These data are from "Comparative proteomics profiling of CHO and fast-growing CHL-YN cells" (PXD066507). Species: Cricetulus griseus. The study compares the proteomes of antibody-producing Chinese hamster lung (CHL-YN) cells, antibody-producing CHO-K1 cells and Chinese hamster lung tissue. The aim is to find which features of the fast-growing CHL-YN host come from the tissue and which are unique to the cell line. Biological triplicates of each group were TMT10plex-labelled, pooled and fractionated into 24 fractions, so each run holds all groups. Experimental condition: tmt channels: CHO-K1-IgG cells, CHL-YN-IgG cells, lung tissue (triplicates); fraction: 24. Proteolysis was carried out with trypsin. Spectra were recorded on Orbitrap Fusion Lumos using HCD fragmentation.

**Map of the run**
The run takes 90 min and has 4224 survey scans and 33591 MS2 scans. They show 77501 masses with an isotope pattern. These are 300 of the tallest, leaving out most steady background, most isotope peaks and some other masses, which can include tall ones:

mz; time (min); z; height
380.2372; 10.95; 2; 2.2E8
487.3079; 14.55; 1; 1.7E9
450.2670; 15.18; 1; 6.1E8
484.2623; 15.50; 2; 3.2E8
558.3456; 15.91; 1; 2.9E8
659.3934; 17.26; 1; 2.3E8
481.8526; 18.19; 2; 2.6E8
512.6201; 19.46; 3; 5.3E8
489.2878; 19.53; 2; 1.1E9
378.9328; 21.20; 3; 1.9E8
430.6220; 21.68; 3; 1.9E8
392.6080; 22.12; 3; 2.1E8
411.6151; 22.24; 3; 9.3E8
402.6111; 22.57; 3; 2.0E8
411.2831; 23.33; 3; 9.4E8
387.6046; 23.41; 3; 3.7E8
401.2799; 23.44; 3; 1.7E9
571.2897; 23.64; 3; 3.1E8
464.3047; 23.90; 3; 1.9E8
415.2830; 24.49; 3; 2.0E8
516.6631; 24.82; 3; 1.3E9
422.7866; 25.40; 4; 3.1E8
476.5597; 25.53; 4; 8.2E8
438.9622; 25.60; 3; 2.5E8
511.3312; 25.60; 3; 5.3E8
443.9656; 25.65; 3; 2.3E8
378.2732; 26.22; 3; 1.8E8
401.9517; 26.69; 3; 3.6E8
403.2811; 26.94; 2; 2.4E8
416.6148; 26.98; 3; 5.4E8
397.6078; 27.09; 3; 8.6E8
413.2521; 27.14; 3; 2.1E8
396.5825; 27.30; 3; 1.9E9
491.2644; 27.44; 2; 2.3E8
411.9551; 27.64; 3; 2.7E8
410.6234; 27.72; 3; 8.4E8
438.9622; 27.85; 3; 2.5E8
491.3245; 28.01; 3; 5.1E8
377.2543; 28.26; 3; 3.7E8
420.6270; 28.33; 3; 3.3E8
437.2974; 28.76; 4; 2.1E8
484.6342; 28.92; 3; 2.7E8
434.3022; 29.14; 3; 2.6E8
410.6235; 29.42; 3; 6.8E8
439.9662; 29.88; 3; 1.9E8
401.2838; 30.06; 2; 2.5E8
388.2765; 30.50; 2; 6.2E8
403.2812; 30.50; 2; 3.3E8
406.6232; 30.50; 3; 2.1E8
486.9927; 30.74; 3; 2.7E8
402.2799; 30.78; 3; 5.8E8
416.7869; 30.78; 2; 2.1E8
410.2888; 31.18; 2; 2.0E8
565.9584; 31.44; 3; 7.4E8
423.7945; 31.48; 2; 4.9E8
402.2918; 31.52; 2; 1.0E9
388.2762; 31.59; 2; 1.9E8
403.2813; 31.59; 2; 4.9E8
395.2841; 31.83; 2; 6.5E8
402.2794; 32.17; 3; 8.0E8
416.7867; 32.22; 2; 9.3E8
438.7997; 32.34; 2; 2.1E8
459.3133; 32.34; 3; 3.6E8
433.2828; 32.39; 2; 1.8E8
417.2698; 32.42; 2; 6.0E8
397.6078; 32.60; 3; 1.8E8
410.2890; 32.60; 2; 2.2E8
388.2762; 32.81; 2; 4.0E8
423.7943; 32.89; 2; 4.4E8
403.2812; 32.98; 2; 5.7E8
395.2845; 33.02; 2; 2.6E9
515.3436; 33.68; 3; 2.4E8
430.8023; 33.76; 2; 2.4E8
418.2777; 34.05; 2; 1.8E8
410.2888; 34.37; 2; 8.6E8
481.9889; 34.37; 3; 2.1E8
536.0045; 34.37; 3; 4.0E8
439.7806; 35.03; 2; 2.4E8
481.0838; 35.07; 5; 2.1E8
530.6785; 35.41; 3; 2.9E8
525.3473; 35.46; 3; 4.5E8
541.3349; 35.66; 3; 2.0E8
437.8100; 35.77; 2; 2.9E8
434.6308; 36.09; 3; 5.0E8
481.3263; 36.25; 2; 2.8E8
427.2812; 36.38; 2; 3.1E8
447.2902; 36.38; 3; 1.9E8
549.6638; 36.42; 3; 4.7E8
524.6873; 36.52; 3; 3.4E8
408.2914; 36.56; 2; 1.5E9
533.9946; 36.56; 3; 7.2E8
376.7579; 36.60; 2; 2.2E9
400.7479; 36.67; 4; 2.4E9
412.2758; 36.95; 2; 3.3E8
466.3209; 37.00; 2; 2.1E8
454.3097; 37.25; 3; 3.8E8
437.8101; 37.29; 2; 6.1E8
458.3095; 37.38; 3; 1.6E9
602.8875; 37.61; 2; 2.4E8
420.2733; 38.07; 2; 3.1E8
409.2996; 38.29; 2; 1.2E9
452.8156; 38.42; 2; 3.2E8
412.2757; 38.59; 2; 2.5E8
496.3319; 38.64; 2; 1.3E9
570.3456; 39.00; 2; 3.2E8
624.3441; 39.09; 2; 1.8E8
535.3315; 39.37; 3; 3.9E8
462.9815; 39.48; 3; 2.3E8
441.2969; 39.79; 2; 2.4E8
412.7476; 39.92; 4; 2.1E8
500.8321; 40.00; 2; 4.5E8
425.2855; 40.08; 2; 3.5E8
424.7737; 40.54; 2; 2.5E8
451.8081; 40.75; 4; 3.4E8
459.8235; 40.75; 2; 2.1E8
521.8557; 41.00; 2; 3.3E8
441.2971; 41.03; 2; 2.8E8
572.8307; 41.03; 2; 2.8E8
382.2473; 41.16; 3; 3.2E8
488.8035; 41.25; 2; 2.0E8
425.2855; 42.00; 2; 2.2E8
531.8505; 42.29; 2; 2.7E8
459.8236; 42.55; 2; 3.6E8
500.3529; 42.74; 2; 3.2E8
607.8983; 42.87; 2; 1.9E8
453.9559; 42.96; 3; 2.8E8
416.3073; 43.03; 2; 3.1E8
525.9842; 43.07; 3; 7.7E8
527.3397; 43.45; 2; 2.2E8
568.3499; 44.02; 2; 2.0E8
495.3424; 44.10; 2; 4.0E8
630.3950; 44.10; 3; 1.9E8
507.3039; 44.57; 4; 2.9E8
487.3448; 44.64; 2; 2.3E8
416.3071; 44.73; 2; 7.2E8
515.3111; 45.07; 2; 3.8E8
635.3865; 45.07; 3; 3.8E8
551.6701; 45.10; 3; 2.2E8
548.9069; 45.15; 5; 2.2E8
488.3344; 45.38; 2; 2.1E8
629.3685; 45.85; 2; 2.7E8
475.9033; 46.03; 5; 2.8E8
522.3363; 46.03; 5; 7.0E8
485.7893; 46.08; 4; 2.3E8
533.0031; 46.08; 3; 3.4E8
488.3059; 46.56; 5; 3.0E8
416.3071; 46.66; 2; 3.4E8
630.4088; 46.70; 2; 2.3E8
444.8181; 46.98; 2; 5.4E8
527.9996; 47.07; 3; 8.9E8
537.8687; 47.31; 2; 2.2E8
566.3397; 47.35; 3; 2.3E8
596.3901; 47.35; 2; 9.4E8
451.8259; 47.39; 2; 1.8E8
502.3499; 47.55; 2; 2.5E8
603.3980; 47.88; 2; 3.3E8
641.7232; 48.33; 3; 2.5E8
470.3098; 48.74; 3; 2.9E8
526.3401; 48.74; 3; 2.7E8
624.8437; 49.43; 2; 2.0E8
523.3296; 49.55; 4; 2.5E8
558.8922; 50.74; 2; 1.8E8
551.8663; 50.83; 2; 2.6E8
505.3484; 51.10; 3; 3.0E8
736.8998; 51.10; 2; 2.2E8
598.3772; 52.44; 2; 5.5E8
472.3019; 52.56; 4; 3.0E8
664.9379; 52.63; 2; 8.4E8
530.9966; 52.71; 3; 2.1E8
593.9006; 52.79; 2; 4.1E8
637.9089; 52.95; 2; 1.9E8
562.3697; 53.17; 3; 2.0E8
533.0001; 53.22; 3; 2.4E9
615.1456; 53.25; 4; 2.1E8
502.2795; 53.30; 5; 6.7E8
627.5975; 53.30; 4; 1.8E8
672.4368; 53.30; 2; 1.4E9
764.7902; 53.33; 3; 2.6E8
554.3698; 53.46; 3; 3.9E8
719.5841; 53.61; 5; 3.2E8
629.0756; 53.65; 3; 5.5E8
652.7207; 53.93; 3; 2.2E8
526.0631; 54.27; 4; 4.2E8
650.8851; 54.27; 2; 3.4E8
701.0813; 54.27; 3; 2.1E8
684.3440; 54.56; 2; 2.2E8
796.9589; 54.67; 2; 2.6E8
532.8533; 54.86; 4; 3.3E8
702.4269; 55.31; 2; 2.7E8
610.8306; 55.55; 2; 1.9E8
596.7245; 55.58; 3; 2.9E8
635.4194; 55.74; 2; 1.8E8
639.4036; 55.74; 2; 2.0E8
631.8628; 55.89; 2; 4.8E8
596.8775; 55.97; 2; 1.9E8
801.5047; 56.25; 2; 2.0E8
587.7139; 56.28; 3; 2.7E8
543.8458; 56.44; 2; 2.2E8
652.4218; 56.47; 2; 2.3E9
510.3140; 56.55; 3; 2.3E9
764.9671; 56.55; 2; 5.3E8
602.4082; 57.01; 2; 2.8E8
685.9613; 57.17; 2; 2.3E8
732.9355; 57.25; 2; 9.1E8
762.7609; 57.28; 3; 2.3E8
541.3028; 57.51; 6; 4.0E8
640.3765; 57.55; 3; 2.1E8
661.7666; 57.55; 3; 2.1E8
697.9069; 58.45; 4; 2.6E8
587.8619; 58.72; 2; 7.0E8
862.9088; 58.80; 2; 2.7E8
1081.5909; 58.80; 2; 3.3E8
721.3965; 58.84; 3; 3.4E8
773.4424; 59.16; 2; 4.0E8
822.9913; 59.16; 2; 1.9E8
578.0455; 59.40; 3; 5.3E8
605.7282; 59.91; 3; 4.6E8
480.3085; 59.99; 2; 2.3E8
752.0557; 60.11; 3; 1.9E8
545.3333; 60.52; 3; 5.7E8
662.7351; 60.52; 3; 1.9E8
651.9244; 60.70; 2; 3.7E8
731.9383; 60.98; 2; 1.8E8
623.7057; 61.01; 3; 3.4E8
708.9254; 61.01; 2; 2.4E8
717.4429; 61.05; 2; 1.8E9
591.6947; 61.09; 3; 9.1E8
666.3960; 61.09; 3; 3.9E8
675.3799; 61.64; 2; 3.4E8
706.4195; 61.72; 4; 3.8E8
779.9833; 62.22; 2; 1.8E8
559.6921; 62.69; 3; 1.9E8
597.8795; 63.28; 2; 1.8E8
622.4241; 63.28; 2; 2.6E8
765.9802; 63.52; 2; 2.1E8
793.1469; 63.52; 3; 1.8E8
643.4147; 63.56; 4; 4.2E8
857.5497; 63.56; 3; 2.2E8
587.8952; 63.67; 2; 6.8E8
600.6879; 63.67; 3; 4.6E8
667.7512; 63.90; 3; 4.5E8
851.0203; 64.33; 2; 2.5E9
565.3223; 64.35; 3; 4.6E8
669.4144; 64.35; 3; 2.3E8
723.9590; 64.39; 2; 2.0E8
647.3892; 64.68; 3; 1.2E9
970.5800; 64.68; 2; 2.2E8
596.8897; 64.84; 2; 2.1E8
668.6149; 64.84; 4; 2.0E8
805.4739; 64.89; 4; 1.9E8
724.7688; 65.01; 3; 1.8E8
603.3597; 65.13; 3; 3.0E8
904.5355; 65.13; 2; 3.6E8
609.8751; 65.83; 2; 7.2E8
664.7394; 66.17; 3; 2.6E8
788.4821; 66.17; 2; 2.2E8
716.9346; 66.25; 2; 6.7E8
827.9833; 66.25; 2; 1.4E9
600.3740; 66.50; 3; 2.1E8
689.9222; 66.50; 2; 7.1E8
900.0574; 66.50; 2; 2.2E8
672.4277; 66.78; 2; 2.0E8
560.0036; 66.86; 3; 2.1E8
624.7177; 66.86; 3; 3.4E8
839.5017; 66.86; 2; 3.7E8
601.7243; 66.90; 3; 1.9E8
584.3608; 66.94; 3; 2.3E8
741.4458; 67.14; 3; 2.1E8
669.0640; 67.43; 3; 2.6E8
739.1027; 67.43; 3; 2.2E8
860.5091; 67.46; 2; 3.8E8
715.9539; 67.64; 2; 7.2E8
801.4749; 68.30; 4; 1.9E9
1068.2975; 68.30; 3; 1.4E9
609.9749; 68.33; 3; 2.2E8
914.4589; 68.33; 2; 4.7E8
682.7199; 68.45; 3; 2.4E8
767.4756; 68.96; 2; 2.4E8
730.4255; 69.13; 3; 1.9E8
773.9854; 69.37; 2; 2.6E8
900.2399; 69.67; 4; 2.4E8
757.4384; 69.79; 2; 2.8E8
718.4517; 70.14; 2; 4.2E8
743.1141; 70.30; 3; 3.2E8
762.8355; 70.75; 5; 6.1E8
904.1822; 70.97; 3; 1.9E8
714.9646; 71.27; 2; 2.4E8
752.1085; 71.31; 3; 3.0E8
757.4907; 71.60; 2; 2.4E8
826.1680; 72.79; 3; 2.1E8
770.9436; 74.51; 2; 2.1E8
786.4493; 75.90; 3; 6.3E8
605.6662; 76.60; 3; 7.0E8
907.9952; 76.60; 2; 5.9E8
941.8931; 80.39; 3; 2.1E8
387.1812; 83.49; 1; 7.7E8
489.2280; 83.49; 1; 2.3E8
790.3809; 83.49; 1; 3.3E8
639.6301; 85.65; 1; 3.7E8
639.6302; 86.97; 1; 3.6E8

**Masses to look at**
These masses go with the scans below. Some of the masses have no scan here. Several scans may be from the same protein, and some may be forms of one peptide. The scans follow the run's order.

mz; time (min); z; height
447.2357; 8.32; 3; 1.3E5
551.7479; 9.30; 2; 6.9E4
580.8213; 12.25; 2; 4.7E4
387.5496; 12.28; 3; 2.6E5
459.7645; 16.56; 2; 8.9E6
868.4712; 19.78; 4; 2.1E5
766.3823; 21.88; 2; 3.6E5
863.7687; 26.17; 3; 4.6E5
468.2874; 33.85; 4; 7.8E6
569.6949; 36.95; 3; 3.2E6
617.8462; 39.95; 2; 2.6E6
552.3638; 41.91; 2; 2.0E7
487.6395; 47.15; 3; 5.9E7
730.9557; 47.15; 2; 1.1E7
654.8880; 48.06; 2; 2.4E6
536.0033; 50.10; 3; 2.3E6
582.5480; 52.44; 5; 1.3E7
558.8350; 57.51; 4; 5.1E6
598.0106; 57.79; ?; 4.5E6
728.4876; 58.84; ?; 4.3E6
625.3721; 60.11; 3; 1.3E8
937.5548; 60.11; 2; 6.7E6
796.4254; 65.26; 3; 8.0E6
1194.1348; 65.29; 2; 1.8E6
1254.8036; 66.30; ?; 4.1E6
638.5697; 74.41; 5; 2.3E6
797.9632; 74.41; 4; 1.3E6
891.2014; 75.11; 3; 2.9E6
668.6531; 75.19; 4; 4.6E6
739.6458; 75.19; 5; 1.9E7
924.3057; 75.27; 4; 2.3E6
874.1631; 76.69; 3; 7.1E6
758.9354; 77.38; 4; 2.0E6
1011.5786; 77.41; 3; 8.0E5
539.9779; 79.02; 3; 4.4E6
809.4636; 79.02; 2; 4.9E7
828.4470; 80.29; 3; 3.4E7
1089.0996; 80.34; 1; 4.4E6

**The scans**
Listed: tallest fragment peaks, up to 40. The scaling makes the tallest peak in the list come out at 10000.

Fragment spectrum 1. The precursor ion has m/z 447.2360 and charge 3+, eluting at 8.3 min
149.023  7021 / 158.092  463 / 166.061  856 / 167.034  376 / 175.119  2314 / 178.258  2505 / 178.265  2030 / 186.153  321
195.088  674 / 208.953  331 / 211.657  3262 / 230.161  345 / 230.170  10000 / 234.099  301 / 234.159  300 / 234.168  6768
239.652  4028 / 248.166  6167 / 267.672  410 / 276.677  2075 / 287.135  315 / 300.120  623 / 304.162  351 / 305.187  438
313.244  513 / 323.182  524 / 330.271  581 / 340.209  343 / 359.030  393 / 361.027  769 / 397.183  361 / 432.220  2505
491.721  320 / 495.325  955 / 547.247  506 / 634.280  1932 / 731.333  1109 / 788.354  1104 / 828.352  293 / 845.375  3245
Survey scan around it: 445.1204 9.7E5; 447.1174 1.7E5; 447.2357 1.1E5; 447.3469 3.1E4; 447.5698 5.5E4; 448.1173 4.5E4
Labelled peaks:
175.12	y1
304.16	y2
432.22	y3
547.25	y4
634.28	y5
731.33	y6
788.35	y7
845.38	y8
491.72	y9++
495.33	b2
248.17	b2++
276.68	b3++
305.19	b4++
158.09	y1-NH3
287.14	y2-NH3
828.35	y8-NH3
239.65	b2-NH3++
267.67	b3-H2O++
330.27	a1
195.09	internal-HG
300.12	internal-PSD
230.17	whole tag
Interpretation: (+229.16)-KHGGPSDQER 0.80; or K(+229.16)HGGPSDQER 0.15
Localization is not certain.

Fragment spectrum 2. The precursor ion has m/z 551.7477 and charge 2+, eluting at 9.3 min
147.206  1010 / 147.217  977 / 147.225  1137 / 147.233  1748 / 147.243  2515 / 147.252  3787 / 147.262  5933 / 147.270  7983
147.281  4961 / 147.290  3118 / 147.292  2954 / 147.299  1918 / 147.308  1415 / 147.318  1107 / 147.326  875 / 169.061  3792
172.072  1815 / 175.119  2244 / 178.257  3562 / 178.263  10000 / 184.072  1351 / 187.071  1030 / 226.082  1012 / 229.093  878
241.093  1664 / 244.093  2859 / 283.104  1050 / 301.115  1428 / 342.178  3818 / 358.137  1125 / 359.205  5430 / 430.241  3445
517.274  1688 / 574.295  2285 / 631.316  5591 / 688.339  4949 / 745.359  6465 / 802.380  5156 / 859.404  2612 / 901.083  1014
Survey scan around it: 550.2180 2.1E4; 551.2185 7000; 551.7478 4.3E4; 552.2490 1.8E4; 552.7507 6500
Labelled peaks:
175.12	y1
359.21	y3
430.24	y4
517.27	y5
574.30	y6
631.32	y7
688.34	y8
745.36	y9
802.38	y10
859.40	y11
187.07	b2
244.09	b3
301.12	b4
358.14	b5
342.18	y3-NH3
169.06	b2-H2O
226.08	b3-H2O
283.10	b4-H2O
172.07	internal-GGG
229.09	internal-GGGG
Interpretation: (+42.01)-SGGGGGGGGSAPSR 0.99

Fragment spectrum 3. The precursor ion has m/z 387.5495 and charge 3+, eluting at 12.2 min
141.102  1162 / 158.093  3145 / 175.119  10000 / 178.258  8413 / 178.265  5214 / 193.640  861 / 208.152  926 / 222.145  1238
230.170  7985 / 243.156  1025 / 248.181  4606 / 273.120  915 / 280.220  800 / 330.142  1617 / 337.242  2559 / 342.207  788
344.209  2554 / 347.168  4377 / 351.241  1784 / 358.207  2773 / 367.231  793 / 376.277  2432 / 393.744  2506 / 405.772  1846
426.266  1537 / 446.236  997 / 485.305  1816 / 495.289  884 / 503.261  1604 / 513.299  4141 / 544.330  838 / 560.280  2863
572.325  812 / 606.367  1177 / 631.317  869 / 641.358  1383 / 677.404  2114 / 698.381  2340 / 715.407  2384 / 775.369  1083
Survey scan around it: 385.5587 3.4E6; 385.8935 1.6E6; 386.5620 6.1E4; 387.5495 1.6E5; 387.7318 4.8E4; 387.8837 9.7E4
Labelled peaks:
175.12	y1
347.17	y3
446.24	y4
503.26	y5
560.28	y6
631.32	y7
775.37	y9
193.64	b1++
715.41	b6
358.21	b6++
158.09	y1-NH3
273.12	y2-NH3
330.14	y3-NH3
426.27	b2-NH3
513.30	b3-NH3
641.36	b5-NH3
698.38	b6-NH3
230.17	whole tag
Interpretation: (+229.16)-RGSAGGVGDR 0.99

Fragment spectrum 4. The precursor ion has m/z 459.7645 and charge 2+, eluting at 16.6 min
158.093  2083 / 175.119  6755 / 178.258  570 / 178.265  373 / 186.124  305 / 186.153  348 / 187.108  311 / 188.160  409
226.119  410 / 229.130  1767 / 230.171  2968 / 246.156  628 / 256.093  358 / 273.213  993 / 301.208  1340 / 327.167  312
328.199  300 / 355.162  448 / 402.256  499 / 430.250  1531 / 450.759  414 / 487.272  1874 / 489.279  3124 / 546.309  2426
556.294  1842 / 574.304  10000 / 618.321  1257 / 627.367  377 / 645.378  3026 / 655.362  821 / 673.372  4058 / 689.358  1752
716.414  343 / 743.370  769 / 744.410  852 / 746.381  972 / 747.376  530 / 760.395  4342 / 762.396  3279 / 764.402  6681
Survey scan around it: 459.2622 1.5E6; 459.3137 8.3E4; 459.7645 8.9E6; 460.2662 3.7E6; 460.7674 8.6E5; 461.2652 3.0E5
Labelled peaks:
175.12	y1
246.16	y2
489.28	y5
618.32	y6
301.21	b1
430.25	b2
487.27	b3
574.30	b4
673.37	b5
744.41	b6
158.09	y1-NH3
229.13	y2-NH3
328.20	y3-NH3
556.29	b4-H2O
655.36	b5-H2O
273.21	a1
402.26	a2
546.31	a4
645.38	a5
716.41	a6
450.76	prec-H2O++
187.11	internal-SV
230.17	whole tag
Interpretation: (+229.16)-AEGSVAR 0.99

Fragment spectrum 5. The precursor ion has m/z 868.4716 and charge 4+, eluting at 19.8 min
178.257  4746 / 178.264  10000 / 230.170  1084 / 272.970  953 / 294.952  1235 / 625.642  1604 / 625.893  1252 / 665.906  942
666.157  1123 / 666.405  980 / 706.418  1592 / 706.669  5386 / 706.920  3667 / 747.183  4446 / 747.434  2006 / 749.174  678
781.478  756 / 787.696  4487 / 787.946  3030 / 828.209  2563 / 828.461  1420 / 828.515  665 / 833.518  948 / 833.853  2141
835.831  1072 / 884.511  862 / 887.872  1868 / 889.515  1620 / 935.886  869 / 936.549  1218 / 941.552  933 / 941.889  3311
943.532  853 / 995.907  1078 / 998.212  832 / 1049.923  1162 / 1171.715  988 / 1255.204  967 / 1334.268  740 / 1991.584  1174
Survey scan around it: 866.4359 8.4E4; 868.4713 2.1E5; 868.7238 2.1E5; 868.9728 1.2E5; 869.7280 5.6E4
Labelled peaks: no assignments
Interpretation: none found

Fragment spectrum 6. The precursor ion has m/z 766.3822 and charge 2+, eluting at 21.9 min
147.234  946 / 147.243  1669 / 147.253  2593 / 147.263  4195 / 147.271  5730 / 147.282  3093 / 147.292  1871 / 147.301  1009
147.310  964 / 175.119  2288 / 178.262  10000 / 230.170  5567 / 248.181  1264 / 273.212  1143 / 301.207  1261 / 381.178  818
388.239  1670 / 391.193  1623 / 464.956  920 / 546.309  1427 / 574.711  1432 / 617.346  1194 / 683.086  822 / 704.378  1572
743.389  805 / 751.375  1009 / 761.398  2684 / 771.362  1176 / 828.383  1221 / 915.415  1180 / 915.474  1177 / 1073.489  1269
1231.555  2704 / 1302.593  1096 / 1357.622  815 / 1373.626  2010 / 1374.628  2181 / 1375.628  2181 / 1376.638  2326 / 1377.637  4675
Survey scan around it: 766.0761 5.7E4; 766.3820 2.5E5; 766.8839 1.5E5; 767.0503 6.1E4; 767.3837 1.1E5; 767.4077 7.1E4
Labelled peaks:
175.12	y1
391.19	y3
771.36	y7
828.38	y8
915.42	y9
1073.49	y11
1231.56	y13
301.21	b1
388.24	b2
546.31	b4
617.35	b5
704.38	b6
761.40	b7
915.47	b9
743.39	b7-H2O
273.21	a1
381.18	internal-PGPE
230.17	whole tag
Interpretation: (+229.16)-ASASASGPGPESER 0.99

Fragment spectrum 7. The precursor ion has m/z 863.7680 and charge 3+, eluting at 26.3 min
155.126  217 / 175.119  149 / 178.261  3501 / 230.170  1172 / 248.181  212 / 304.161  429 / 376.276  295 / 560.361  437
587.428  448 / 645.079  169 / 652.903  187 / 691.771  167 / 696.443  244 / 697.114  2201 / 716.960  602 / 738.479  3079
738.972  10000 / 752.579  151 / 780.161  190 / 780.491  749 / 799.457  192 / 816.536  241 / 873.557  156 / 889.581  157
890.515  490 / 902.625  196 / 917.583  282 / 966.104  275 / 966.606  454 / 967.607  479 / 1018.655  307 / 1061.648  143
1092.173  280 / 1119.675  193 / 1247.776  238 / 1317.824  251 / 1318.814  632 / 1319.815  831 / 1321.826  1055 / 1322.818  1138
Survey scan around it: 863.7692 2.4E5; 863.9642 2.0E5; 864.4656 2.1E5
Labelled peaks: no assignments
Interpretation: no peptide assigned

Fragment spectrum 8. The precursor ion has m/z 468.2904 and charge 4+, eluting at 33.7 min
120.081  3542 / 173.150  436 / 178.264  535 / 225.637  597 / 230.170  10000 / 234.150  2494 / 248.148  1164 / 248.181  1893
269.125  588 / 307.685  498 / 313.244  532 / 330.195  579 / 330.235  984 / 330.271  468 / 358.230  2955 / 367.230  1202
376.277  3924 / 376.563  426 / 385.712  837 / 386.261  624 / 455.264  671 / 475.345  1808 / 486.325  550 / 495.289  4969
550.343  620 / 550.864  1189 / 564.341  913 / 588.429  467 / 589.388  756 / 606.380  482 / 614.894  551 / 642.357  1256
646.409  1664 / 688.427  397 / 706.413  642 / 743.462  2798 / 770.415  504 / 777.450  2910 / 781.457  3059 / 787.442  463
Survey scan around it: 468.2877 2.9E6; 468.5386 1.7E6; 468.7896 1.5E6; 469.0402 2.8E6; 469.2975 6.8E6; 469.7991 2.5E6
Labelled peaks:
376.28	y1
475.35	y2
589.39	y3
646.41	y4
743.46	y5
550.86	y6++
614.89	y7++
688.43	y8++
358.23	b1
495.29	b2
248.15	b2++
642.36	b3
770.42	b4
385.71	b4++
564.34	b5++
376.56	b5+++
606.38	y7-NH3++
330.24	a1
269.13	internal-PGN
486.33	internal-QK(+229.16)
120.08	immonium F
230.17	whole tag
Interpretation: (+229.16)-QHFQK(+229.16)PGNVK(+229.16) 0.90

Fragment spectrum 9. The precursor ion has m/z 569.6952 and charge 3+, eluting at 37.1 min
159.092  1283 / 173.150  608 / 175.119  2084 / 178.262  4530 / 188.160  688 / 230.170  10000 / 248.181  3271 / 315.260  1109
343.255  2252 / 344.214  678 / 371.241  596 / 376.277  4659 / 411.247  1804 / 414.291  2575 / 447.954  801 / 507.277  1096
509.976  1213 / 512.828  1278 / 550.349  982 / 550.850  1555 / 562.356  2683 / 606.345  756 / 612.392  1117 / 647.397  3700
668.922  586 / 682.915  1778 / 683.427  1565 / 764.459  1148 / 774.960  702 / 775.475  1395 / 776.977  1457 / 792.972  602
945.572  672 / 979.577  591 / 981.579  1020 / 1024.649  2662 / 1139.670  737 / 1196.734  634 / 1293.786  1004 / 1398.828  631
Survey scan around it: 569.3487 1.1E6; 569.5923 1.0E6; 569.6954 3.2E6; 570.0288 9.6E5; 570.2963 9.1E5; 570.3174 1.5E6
Labelled peaks:
175.12	y1
371.24	y3
1024.65	y7
512.83	y7++
1196.73	y9
1293.79	y10
647.40	y10++
682.92	y11++
343.26	b1
414.29	b2
612.39	b4
683.43	b5
979.58	b8
668.92	b9++
315.26	a1
230.17	whole tag
Interpretation: (+229.16)-LAPTAPAQK(+229.16)PVR 0.99

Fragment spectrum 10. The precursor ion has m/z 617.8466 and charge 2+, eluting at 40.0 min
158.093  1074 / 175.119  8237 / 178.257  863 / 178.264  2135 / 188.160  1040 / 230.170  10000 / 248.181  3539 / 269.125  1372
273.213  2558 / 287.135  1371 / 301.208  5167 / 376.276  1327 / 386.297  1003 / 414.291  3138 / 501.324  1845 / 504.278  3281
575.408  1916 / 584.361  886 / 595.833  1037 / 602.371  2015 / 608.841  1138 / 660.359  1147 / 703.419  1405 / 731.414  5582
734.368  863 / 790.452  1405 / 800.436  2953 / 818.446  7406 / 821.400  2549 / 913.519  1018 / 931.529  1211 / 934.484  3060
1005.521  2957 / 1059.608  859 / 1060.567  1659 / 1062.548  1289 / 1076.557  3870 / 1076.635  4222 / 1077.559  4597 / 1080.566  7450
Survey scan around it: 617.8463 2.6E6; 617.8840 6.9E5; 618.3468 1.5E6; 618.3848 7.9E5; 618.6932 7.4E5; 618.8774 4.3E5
Labelled peaks:
175.12	y1
504.28	y4
734.37	y6
821.40	y7
934.48	y8
301.21	b1
414.29	b2
501.32	b3
602.37	b4
731.41	b5
818.45	b6
931.53	b7
1060.57	b8
158.09	y1-NH3
287.14	y2-NH3
584.36	b4-H2O
800.44	b6-H2O
913.52	b7-H2O
273.21	a1
386.30	a2
703.42	a5
790.45	a6
608.84	prec-H2O++
230.17	whole tag
Interpretation: (+229.16)-ALSTESIER 0.99

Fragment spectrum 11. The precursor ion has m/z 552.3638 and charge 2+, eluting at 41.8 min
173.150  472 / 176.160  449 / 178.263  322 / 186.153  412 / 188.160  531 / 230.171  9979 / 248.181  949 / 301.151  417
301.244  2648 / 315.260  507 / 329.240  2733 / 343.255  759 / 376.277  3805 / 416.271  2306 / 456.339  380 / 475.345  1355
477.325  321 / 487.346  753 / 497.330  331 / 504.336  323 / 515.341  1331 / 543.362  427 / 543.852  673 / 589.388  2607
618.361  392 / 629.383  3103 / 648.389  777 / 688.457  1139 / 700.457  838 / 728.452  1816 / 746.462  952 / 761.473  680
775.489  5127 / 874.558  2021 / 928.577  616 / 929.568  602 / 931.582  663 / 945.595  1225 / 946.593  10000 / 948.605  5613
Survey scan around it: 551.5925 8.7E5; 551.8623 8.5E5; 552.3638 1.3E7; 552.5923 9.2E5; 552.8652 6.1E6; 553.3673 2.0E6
Labelled peaks:
376.28	y1
775.49	y6
329.24	b1
728.45	b6
700.46	y5-H2O
301.24	a1
543.36	prec-H2O++
543.85	prec-NH3++
230.17	whole tag
Interpretation: (+229.16)-VGAALSK(+229.16) 0.55

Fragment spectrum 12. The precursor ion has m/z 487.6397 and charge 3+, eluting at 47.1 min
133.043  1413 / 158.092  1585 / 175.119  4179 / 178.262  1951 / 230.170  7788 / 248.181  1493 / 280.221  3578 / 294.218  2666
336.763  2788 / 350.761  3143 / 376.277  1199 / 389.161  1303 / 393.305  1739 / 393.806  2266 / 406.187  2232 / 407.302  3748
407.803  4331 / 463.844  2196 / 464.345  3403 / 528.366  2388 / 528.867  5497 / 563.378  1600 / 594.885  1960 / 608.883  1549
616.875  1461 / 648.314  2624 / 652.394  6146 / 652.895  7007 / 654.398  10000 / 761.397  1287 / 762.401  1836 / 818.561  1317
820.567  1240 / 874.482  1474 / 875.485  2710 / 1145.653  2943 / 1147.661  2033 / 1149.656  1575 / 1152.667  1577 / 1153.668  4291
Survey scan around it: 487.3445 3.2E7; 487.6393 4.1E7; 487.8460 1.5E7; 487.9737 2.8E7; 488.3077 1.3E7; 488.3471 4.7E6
Labelled peaks:
175.12	y1
406.19	y3
648.31	y5
761.40	y6
874.48	y7
294.22	b1++
350.76	b2++
407.30	b3++
463.84	b4++
528.37	b5++
158.09	y1-NH3
389.16	y3-NH3
133.04	immonium C(cam)
230.17	whole tag
Interpretation: (+229.16)-K(+229.16)LILEC(+57.02)AR 0.99

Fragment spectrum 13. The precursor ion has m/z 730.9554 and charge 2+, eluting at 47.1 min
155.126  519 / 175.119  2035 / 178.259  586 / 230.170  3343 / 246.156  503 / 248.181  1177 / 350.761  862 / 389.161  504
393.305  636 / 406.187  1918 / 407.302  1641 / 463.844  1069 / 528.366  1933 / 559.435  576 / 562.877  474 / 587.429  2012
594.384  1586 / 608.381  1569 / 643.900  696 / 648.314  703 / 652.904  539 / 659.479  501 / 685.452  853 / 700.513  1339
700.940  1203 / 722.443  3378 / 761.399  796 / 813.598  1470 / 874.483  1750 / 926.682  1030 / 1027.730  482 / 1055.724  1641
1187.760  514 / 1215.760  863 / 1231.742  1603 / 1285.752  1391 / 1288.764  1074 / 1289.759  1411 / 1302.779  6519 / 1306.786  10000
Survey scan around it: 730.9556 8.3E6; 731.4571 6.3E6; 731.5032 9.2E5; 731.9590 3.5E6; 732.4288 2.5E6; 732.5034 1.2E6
Same neutral mass as scan 12, in a different charge state and at about the same time. The peaks in common include scan 12's b4++, b5++, y1, y3, y5, y6 and y7.
Labelled peaks:
175.12	y1
246.16	y2
406.19	y3
648.31	y5
761.40	y6
874.48	y7
587.43	b1
700.51	b2
813.60	b3
926.68	b4
463.84	b4++
1055.72	b5
528.37	b5++
1215.76	b6
608.38	b6++
643.90	b7++
389.16	y3-NH3
559.44	a1
1027.73	a5
1187.76	a6
722.44	prec-NH3++
230.17	whole tag
Interpretation: (+229.16)-K(+229.16)LILEC(+57.02)AR 0.99

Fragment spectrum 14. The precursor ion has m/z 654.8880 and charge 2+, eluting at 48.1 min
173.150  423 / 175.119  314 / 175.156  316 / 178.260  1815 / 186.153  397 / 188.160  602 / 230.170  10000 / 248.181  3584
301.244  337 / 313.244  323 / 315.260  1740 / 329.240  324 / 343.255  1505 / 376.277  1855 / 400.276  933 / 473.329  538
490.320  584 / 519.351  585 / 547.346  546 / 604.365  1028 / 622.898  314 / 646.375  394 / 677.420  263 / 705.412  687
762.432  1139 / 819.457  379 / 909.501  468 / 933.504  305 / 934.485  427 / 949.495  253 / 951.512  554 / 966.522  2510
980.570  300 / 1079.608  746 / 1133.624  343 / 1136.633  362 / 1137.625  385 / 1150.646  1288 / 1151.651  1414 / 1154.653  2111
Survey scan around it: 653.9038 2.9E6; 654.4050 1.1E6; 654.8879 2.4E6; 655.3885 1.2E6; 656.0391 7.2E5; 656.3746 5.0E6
Labelled peaks:
376.28	y1
490.32	y2
762.43	y5
909.50	y6
966.52	y7
343.26	b1
400.28	b2
547.35	b3
604.37	b4
705.41	b5
819.46	b6
933.50	b7
949.50	y7-NH3
315.26	a1
519.35	a3
677.42	a5
646.38	prec-NH3++
230.17	whole tag
Interpretation: (+229.16)-IGFGTNNK(+229.16) 0.99

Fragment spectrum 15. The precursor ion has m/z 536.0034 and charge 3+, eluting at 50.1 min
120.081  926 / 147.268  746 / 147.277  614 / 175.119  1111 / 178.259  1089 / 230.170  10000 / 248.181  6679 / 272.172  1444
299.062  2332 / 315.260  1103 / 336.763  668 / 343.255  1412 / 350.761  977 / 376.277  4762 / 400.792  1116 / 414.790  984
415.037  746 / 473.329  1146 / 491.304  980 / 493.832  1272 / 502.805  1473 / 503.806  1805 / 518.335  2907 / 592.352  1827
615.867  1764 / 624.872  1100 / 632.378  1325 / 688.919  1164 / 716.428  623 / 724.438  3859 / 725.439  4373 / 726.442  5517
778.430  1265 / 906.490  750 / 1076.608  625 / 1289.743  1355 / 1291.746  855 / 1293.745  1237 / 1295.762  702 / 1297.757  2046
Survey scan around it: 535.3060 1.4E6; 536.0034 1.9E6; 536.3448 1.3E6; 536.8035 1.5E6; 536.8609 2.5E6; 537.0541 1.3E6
Labelled peaks:
376.28	y1
491.30	y2
592.35	y3
778.43	y4
906.49	y5
632.38	y6++
343.26	b1
350.76	b2++
414.79	b3++
615.87	b6++
315.26	a1
230.17	whole tag
Interpretation: (+229.16)-LK(+229.16)QWTDK(+229.16) 0.99

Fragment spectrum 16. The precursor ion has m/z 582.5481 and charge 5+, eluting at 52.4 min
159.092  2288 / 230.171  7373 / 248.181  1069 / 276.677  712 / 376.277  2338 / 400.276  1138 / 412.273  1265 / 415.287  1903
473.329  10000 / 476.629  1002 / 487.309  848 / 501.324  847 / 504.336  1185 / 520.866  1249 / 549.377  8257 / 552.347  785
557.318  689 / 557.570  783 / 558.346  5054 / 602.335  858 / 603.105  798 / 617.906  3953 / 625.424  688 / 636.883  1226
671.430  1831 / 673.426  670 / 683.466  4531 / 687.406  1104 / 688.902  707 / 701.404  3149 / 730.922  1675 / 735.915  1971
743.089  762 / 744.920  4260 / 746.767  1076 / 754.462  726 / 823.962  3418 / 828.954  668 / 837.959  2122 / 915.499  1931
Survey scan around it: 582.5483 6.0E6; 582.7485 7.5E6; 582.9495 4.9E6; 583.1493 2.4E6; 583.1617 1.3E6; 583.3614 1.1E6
Labelled peaks:
376.28	y1
473.33	y2
683.47	y4
520.87	y5++
549.38	y6++
617.91	y7++
412.27	y7+++
754.46	y9++
746.77	y13+++
400.28	b2
501.32	b3
558.35	b4
671.43	b5
915.50	b7
636.88	b8++
701.40	b9++
744.92	b10++
837.96	b11++
735.92	b10-H2O++
828.95	b11-H2O++
415.29	internal-GK(+229.16)
487.31	internal-K(+229.16)E
552.35	internal-HGK(+229.16)
602.34	internal-EDK(+229.16)
625.42	internal-GK(+229.16)PL
159.09	immonium W
230.17	whole tag
Interpretation: (+229.16)-GITGIEDK(+229.16)ESWHGK(+229.16)PLPK(+229.16) 0.99

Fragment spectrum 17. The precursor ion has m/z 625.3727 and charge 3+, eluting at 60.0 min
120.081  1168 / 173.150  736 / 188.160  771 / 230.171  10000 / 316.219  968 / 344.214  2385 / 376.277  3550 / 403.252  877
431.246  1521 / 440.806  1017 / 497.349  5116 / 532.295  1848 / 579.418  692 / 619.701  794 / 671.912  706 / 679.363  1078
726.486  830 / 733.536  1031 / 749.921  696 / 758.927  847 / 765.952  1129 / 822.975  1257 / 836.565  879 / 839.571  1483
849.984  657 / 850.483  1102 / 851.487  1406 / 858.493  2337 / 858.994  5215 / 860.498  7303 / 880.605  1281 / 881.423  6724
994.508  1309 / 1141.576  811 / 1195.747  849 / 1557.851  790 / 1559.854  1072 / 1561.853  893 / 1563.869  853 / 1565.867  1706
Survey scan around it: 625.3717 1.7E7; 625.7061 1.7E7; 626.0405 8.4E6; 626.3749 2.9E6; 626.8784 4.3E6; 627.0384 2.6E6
Labelled peaks:
376.28	y1
733.54	y2
880.61	y3
440.81	y3++
497.35	y4++
1195.75	y6
671.91	y7++
765.95	y9++
344.21	b1
431.25	b2
532.30	b3
679.36	b4
881.42	b6
994.51	b7
1141.58	b8
749.92	b9++
316.22	a1
403.25	a2
619.70	prec-NH3+++
120.08	immonium F
230.17	whole tag
Interpretation: (+229.16)-NSTFSDIFK(+229.16)K(+229.16) 0.99

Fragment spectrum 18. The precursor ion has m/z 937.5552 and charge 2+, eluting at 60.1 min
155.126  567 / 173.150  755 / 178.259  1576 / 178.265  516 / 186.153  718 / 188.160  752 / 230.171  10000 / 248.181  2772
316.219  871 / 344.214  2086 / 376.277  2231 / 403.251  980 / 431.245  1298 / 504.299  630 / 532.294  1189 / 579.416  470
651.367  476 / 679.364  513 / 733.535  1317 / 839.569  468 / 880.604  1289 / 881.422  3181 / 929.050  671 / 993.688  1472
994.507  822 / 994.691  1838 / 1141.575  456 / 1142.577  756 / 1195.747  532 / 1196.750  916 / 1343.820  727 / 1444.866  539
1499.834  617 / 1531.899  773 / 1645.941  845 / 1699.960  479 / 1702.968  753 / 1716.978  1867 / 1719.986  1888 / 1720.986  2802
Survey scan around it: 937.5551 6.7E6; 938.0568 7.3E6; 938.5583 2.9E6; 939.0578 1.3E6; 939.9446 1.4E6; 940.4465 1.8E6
The same neutral mass as scan 17, at another charge and at about the same time. Shared peaks include scan 17's b4, b6, b7, b8, y1, y2, y3 and y6.
Labelled peaks:
376.28	y1
733.54	y2
880.60	y3
993.69	y4
1195.75	y6
344.21	b1
431.25	b2
532.29	b3
679.36	b4
881.42	b6
994.51	b7
1141.58	b8
316.22	a1
403.25	a2
504.30	a3
651.37	a4
929.05	prec-NH3++
230.17	whole tag
994.69	y4 13C
Interpretation: (+229.16)-NSTFSDIFK(+229.16)K(+229.16) 0.99

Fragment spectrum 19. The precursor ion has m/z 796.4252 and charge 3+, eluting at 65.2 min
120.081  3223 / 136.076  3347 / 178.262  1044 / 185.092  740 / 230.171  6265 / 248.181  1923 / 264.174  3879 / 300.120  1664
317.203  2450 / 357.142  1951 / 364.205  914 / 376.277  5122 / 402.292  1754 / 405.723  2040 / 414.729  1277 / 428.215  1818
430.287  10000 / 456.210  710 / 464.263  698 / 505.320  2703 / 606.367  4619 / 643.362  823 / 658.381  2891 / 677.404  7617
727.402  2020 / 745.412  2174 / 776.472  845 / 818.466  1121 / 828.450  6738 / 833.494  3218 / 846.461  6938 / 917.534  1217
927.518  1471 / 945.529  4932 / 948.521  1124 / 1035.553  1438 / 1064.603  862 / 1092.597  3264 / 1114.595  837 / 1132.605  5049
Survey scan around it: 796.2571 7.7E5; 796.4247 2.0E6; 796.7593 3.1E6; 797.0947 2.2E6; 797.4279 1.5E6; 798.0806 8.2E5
Labelled peaks:
376.28	y1
505.32	y2
606.37	y3
677.40	y4
776.47	y5
833.49	y6
948.52	y7
1035.55	y8
1132.61	y9
317.20	b1
430.29	b2
658.38	b4
745.41	b5
846.46	b6
945.53	b7
1092.60	b8
1114.60	y9-H2O
727.40	b5-H2O
828.45	b6-H2O
927.52	b7-H2O
402.29	a2
818.47	a6
917.53	a7
1064.60	a8
185.09	internal-PS
300.12	internal-PSD
357.14	internal-PSDG
456.21	internal-PSDGV
120.08	immonium F
136.08	immonium Y
230.17	whole tag
Interpretation: (+229.16)-SIPMSTVFYPSDGVATEK(+229.16) 0.99

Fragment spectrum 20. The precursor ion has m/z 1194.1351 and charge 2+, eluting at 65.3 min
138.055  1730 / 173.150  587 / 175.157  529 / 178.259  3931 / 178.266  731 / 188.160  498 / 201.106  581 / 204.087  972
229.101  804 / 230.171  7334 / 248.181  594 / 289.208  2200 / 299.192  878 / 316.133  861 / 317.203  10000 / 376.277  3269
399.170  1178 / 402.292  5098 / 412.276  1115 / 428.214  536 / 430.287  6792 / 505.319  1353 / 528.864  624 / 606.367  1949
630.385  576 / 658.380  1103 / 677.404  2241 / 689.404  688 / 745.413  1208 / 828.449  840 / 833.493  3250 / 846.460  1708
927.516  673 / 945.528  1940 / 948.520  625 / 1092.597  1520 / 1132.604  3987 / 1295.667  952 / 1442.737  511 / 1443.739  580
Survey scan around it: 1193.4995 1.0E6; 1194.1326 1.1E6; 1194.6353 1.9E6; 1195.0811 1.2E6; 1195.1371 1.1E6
The same neutral mass as scan 19, in a different charge state and at about the same time. Recurring here: that scan's b8, y1, y2, y3, y4, y6, y7 and y9.
Labelled peaks:
376.28	y1
505.32	y2
606.37	y3
677.40	y4
833.49	y6
948.52	y7
1132.60	y9
1295.67	y10
1442.74	y11
317.20	b1
430.29	b2
658.38	b4
745.41	b5
846.46	b6
945.53	b7
1092.60	b8
412.28	b2-H2O
828.45	b6-H2O
927.52	b7-H2O
289.21	a1
402.29	a2
630.39	a4
201.11	internal-PM-CO
229.10	internal-PM
316.13	internal-PMS
230.17	whole tag
1443.74	y11 13C
Interpretation: (+229.16)-SIPMSTVFYPSDGVATEK(+229.16) 0.99

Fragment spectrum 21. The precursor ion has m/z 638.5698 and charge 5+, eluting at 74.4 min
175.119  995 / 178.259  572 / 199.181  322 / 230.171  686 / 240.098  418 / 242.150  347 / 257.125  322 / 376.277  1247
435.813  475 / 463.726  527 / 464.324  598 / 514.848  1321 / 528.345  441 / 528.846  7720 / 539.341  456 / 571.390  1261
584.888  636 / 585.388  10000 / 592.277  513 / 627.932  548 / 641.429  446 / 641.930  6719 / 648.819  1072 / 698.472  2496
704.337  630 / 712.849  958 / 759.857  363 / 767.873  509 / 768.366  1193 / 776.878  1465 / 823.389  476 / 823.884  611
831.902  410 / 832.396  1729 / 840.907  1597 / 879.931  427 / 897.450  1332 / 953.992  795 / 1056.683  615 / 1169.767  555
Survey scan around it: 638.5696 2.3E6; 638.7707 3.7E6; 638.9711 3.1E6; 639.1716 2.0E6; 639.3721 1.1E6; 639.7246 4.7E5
Labelled peaks:
175.12	y1
463.73	y7++
592.28	y9++
648.82	y10++
712.85	y11++
776.88	y12++
840.91	y13++
897.45	y14++
953.99	y15++
435.81	b4++
464.32	b5++
1056.68	b6
528.85	b6++
1169.77	b7
585.39	b7++
641.93	b8++
698.47	b9++
704.34	y11-NH3++
767.87	y12-H2O++
768.37	y12-NH3++
831.90	y13-H2O++
832.40	y13-NH3++
242.15	internal-LQ
257.13	internal-QQ
230.17	whole tag
Interpretation: (+229.16)-K(+229.16)GLLGELILLQQQIQEHEEEARR 0.99

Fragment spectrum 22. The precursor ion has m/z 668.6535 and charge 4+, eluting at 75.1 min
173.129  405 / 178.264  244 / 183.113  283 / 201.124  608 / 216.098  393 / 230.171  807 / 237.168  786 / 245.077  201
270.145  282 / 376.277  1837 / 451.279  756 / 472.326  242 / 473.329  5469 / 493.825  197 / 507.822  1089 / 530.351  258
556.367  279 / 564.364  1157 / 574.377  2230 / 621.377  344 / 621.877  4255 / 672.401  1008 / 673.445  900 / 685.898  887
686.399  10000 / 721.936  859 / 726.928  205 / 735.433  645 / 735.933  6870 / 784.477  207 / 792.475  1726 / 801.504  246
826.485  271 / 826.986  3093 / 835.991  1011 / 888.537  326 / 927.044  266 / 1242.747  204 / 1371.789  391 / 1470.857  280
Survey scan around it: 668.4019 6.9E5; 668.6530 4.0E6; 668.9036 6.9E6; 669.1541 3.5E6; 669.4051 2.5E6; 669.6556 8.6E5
Labelled peaks:
376.28	y1
473.33	y2
237.17	y2++
574.38	y3
673.45	y4
801.50	y5
888.54	y6
451.28	b4++
507.82	b5++
564.36	b6++
1242.75	b7
621.88	b7++
1371.79	b8
686.40	b8++
1470.86	b9
735.93	b9++
792.48	b10++
835.99	b11++
556.37	y3-H2O
784.48	y5-NH3
726.93	b9-H2O++
826.99	b11-H2O++
927.04	b13-H2O++
173.13	internal-IS-CO
183.11	internal-IS-H2O
201.12	internal-IS
216.10	internal-SQ
245.08	internal-DE
230.17	whole tag
Interpretation: (+229.16)-AK(+229.16)NEILDEVISLSQVTPK(+229.16) 0.99

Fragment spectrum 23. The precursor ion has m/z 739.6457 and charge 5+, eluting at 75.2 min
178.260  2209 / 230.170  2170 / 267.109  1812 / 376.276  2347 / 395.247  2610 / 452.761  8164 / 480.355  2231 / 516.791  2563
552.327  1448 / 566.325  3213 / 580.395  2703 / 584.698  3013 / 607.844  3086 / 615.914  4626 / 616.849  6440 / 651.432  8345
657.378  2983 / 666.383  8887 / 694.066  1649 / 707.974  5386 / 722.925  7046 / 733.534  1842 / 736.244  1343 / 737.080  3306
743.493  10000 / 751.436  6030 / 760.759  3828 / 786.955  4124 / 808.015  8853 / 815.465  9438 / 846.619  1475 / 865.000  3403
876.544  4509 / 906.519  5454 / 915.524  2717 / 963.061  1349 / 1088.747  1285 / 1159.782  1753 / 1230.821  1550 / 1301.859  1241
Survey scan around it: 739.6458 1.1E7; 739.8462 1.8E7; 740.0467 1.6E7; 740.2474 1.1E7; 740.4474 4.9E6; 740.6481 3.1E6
Labelled peaks:
376.28	y1
733.53	y2
846.62	y3
480.36	y4++
1088.75	y5
1159.78	y6
580.40	y6++
1230.82	y7
615.91	y7++
1301.86	y8
651.43	y8++
707.97	y9++
743.49	y10++
808.02	y11++
876.54	y12++
584.70	y12+++
395.25	b3++
452.76	b4++
516.79	b5++
566.33	b6++
616.85	b7++
666.38	b8++
722.93	b9++
751.44	b10++
786.96	b11++
815.47	b12++
865.00	b13++
915.52	b14++
694.07	b16+++
737.08	b17+++
760.76	b18+++
607.84	b7-H2O++
657.38	b8-H2O++
906.52	b14-H2O++
963.06	b15-H2O++
736.24	prec-NH3^5
267.11	internal-HE
230.17	whole tag
Interpretation: (+229.16)-SK(+229.16)DDQVTVIGAGVTLHEALAAAELLK(+229.16)K(+229.16) 0.99

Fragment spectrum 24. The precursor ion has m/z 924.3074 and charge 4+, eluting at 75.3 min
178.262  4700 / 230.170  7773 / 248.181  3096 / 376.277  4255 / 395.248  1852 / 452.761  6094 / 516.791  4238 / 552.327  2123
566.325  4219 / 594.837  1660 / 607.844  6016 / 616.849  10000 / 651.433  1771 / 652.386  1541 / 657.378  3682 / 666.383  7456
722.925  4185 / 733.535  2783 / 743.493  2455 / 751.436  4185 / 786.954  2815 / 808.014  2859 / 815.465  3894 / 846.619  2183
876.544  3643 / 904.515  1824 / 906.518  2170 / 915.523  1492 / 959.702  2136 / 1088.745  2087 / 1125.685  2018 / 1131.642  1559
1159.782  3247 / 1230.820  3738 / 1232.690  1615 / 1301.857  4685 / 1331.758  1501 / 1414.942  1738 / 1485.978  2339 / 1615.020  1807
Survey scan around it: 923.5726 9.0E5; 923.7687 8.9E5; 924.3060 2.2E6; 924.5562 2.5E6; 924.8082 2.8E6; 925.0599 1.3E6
Same neutral mass as scan 23, at another charge and at about the same time. Shared peaks include that scan's y5, y6, y7, y8, y8++, y10++, y11++ and y12++.
Labelled peaks:
376.28	y1
733.54	y2
846.62	y3
959.70	y4
1088.75	y5
1159.78	y6
1230.82	y7
1301.86	y8
651.43	y8++
1414.94	y9
1485.98	y10
743.49	y10++
1615.02	y11
808.01	y11++
876.54	y12++
1125.69	y18++
395.25	b3++
904.52	b4
452.76	b4++
516.79	b5++
1131.64	b6
566.33	b6++
1232.69	b7
616.85	b7++
1331.76	b8
666.38	b8++
722.93	b9++
751.44	b10++
786.95	b11++
815.47	b12++
915.52	b14++
607.84	b7-H2O++
657.38	b8-H2O++
906.52	b14-H2O++
230.17	whole tag
Interpretation: (+229.16)-SK(+229.16)DDQVTVIGAGVTLHEALAAAELLK(+229.16)K(+229.16) 0.99

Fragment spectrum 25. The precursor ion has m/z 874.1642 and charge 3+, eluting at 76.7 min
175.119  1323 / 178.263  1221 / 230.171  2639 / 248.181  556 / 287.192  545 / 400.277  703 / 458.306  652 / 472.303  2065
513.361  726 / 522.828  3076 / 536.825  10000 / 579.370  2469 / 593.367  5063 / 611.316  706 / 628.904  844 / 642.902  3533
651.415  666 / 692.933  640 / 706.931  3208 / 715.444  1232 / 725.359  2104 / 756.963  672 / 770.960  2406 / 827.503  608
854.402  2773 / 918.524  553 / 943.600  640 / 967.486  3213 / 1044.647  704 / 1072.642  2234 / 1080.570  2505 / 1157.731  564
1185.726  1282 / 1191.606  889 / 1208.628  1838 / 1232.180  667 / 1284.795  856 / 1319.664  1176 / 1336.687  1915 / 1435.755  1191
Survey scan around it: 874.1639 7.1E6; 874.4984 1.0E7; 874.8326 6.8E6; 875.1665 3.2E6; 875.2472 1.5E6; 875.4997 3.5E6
Labelled peaks:
175.12	y1
611.32	y5
725.36	y6
854.40	y7
967.49	y8
1080.57	y9
1208.63	y10
1336.69	y11
1435.76	y12
287.19	b1
400.28	b2
943.60	b5
472.30	b5++
1072.64	b6
536.83	b6++
1185.73	b7
593.37	b7++
1284.80	b8
642.90	b8++
706.93	b9++
770.96	b10++
827.50	b11++
1191.61	y10-NH3
1319.66	y11-NH3
1044.65	a6
1157.73	a7
230.17	whole tag
Interpretation: (+229.16)-GIK(+229.16)GEEIVQQLIENSTTFR 0.99

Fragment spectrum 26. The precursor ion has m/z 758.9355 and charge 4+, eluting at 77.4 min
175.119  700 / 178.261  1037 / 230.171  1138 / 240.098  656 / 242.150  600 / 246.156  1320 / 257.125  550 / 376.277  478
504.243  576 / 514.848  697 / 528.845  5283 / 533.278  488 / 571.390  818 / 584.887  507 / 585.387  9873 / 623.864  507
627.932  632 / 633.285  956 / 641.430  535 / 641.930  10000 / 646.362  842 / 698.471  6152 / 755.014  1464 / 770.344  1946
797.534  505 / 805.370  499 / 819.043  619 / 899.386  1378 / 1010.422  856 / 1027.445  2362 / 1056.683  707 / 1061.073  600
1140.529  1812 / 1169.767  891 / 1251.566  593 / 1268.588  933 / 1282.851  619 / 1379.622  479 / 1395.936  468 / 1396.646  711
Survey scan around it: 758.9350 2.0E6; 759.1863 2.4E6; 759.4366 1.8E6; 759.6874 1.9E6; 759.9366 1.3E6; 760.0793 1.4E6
Compared with scan 21, the neutral mass is about 156.10 Da lighter. Recurring here: scan 21's b6, b6++, b7, b7++, b8++, b9++ and y1.
Labelled peaks:
175.12	y1
246.16	y2
504.24	y4
633.29	y5
770.34	y6
899.39	y7
1027.45	y8
1140.53	y9
1268.59	y10
1396.65	y11
1056.68	b6
528.85	b6++
1169.77	b7
585.39	b7++
1282.85	b8
641.93	b8++
1395.94	b9
698.47	b9++
755.01	b10++
819.04	b11++
1010.42	y8-NH3
1251.57	y10-NH3
1379.62	y11-NH3
242.15	internal-LQ
257.13	internal-QQ
230.17	whole tag
Interpretation: (+229.16)-K(+229.16)GLLGELILLQQQIQEHEEEAR 0.99

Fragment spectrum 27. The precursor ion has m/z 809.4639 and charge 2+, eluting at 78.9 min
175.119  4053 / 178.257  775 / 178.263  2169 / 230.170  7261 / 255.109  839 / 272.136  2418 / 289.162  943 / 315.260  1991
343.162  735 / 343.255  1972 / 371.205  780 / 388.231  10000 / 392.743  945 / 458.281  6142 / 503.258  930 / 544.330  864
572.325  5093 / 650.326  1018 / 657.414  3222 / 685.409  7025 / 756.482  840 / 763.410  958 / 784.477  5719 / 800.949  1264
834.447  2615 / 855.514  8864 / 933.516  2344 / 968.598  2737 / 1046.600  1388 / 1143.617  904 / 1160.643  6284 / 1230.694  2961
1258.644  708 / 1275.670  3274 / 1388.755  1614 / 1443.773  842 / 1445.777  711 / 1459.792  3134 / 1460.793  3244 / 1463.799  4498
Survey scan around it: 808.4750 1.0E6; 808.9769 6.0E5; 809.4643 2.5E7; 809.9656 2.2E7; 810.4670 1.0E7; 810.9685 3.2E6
Labelled peaks:
175.12	y1
289.16	y2
388.23	y3
503.26	y4
650.33	y5
763.41	y6
834.45	y7
933.52	y8
1046.60	y9
1160.64	y10
1275.67	y11
343.26	b1
458.28	b2
572.33	b3
685.41	b4
784.48	b5
855.51	b6
968.60	b7
1230.69	b9
272.14	y2-NH3
371.21	y3-NH3
1143.62	y10-NH3
1258.64	y11-NH3
315.26	a1
544.33	a3
657.41	a4
756.48	a5
800.95	prec-NH3++
343.16	internal-DNL
230.17	whole tag
Interpretation: (+229.16)-LDNLVAIFDVNR 0.99

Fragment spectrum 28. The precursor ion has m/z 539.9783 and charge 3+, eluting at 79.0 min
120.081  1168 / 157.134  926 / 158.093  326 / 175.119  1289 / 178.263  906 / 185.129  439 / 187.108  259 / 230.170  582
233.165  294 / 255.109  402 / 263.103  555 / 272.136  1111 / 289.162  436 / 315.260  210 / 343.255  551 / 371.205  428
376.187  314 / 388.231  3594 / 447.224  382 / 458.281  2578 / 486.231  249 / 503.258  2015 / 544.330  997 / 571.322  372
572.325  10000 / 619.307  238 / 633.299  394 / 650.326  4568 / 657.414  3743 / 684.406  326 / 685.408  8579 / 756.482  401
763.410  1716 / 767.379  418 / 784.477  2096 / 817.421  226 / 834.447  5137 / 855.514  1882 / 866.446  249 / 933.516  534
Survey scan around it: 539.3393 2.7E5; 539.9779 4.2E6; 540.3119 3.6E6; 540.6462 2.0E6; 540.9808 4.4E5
The same neutral mass as scan 27, in a different charge state and at about the same time. Recurring here: that scan's y1, y2, y3, y4, y5, y6, y7 and y8.
Labelled peaks:
175.12	y1
289.16	y2
388.23	y3
503.26	y4
650.33	y5
763.41	y6
834.45	y7
933.52	y8
343.26	b1
458.28	b2
572.33	b3
685.41	b4
784.48	b5
855.51	b6
158.09	y1-NH3
272.14	y2-NH3
371.21	y3-NH3
486.23	y4-NH3
633.30	y5-NH3
817.42	y7-NH3
315.26	a1
544.33	a3
657.41	a4
756.48	a5
157.13	internal-AI-CO
185.13	internal-AI
263.10	internal-FD
376.19	internal-IFD
447.22	internal-AIFD
120.08	immonium F
230.17	whole tag
Interpretation: (+229.16)-LDNLVAIFDVNR 0.99

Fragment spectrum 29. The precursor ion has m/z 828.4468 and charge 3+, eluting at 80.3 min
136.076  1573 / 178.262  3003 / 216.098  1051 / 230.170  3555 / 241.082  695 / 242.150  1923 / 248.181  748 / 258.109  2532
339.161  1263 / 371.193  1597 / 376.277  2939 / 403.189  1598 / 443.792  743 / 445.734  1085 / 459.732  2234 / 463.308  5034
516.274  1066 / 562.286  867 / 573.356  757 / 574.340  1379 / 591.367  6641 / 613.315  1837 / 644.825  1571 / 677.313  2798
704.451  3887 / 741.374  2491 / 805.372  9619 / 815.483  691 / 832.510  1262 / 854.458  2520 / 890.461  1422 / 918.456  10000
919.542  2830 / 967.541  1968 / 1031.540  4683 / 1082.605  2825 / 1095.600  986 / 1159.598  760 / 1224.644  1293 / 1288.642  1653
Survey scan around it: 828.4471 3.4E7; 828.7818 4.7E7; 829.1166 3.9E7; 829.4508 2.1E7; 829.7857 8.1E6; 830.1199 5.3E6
Labelled peaks:
376.28	y1
463.31	y2
591.37	y3
704.45	y4
832.51	y5
919.54	y6
1082.61	y7
562.29	b3
677.31	b4
805.37	b5
918.46	b6
1031.54	b7
1159.60	b8
1288.64	b9
573.36	y3-H2O
574.34	y3-NH3
815.48	y5-NH3
613.32	b4-CH4SO
741.37	b5-CH4SO
854.46	b6-CH4SO
967.54	b7-CH4SO
1095.60	b8-CH4SO
1224.64	b9-CH4SO
890.46	a6
216.10	internal-SQ
242.15	internal-QI
258.11	internal-QE
371.19	internal-IQE
136.08	immonium Y
230.17	whole tag
Interpretation: (+229.16)-NM(+15.99)ADQIIQEIYSQIQSK(+229.16) 0.99

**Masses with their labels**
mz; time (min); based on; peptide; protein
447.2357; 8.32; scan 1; (+229.16)-KHGGPSDQER (site uncertain); Sod1
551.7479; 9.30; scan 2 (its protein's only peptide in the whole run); (+42.01)-SGGGGGGGGSAPSR; Dennd5a (rests on one peptide)
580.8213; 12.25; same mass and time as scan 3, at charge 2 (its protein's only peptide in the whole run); (+229.16)-RGSAGGVGDR; Tmed8 (rests on one peptide)
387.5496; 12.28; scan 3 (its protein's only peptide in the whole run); (+229.16)-RGSAGGVGDR; Tmed8 (rests on one peptide)
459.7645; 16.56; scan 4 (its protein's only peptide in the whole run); (+229.16)-AEGSVAR; N-alpha-acetyltransferase 20 (A0A8C2L8B9) (rests on one peptide)
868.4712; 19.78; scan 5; no label; -
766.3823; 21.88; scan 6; (+229.16)-ASASASGPGPESER; Pdk1
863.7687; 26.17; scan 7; no label; -
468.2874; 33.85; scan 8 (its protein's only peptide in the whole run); (+229.16)-QHFQK(+229.16)PGNVK(+229.16); Apoo (rests on one peptide)
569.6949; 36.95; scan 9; (+229.16)-LAPTAPAQK(+229.16)PVR; Kinesin-like protein KIFC1 (Q60443)
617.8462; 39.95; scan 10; (+229.16)-ALSTESIER; Pdk1
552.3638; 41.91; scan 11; (+229.16)-VGAALSK(+229.16) (uncertain); -
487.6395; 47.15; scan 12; (+229.16)-K(+229.16)LILEC(+57.02)AR; Tkt
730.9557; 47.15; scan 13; (+229.16)-K(+229.16)LILEC(+57.02)AR; Tkt
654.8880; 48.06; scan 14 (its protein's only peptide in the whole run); (+229.16)-IGFGTNNK(+229.16); Paox (rests on one peptide)
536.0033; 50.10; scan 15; (+229.16)-LK(+229.16)QWTDK(+229.16); Opa1
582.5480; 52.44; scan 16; (+229.16)-GITGIEDK(+229.16)ESWHGK(+229.16)PLPK(+229.16); Tkt
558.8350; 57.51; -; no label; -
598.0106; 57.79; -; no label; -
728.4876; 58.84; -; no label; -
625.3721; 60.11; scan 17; (+229.16)-NSTFSDIFK(+229.16)K(+229.16); Tkt
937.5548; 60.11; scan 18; (+229.16)-NSTFSDIFK(+229.16)K(+229.16); Tkt
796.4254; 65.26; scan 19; (+229.16)-SIPMSTVFYPSDGVATEK(+229.16); Tkt
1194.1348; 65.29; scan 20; (+229.16)-SIPMSTVFYPSDGVATEK(+229.16); Tkt
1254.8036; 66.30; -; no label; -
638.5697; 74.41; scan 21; (+229.16)-K(+229.16)GLLGELILLQQQIQEHEEEARR; Opa1
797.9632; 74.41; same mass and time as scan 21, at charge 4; (+229.16)-K(+229.16)GLLGELILLQQQIQEHEEEARR; Opa1
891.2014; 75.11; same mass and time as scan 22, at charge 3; (+229.16)-AK(+229.16)NEILDEVISLSQVTPK(+229.16); Opa1
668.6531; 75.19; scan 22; (+229.16)-AK(+229.16)NEILDEVISLSQVTPK(+229.16); Opa1
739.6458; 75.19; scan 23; (+229.16)-SK(+229.16)DDQVTVIGAGVTLHEALAAAELLK(+229.16)K(+229.16); Tkt
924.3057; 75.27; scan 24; (+229.16)-SK(+229.16)DDQVTVIGAGVTLHEALAAAELLK(+229.16)K(+229.16); Tkt
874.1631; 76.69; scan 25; (+229.16)-GIK(+229.16)GEEIVQQLIENSTTFR; Trmt6
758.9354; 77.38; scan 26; (+229.16)-K(+229.16)GLLGELILLQQQIQEHEEEAR; Opa1
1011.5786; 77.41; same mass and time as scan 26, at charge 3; (+229.16)-K(+229.16)GLLGELILLQQQIQEHEEEAR; Opa1
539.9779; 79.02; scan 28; (+229.16)-LDNLVAIFDVNR; Tkt
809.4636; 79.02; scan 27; (+229.16)-LDNLVAIFDVNR; Tkt
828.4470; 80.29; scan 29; (+229.16)-NM(+15.99)ADQIIQEIYSQIQSK(+229.16); Tkt
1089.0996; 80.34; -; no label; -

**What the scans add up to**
- Scans 6 and 10: 2 peptides of Protein-serine/threonine kinase (Pdk1, A0A9J7G4J2). These scans cover residues 27-40 and 389-397 of its 434 residues.
- Scans 12, 13, 16, 17, 18, 19, 20, 23, 24, 27, 28 and 29: 7 peptides of Transketolase (Tkt, G3GUU5). These scans cover residues 175-186, 247-281, 344-353, 439-456, 498-524 and 543-550 of its 623 residues.
- Scans 15, 21, 22 and 26: 4 peptides of Dynamin-like GTPase OPA1, mitochondrial (Opa1, A0A9J7FY79). These scans cover residues 302-324, 728-745 and 788-794 of its 1091 residues.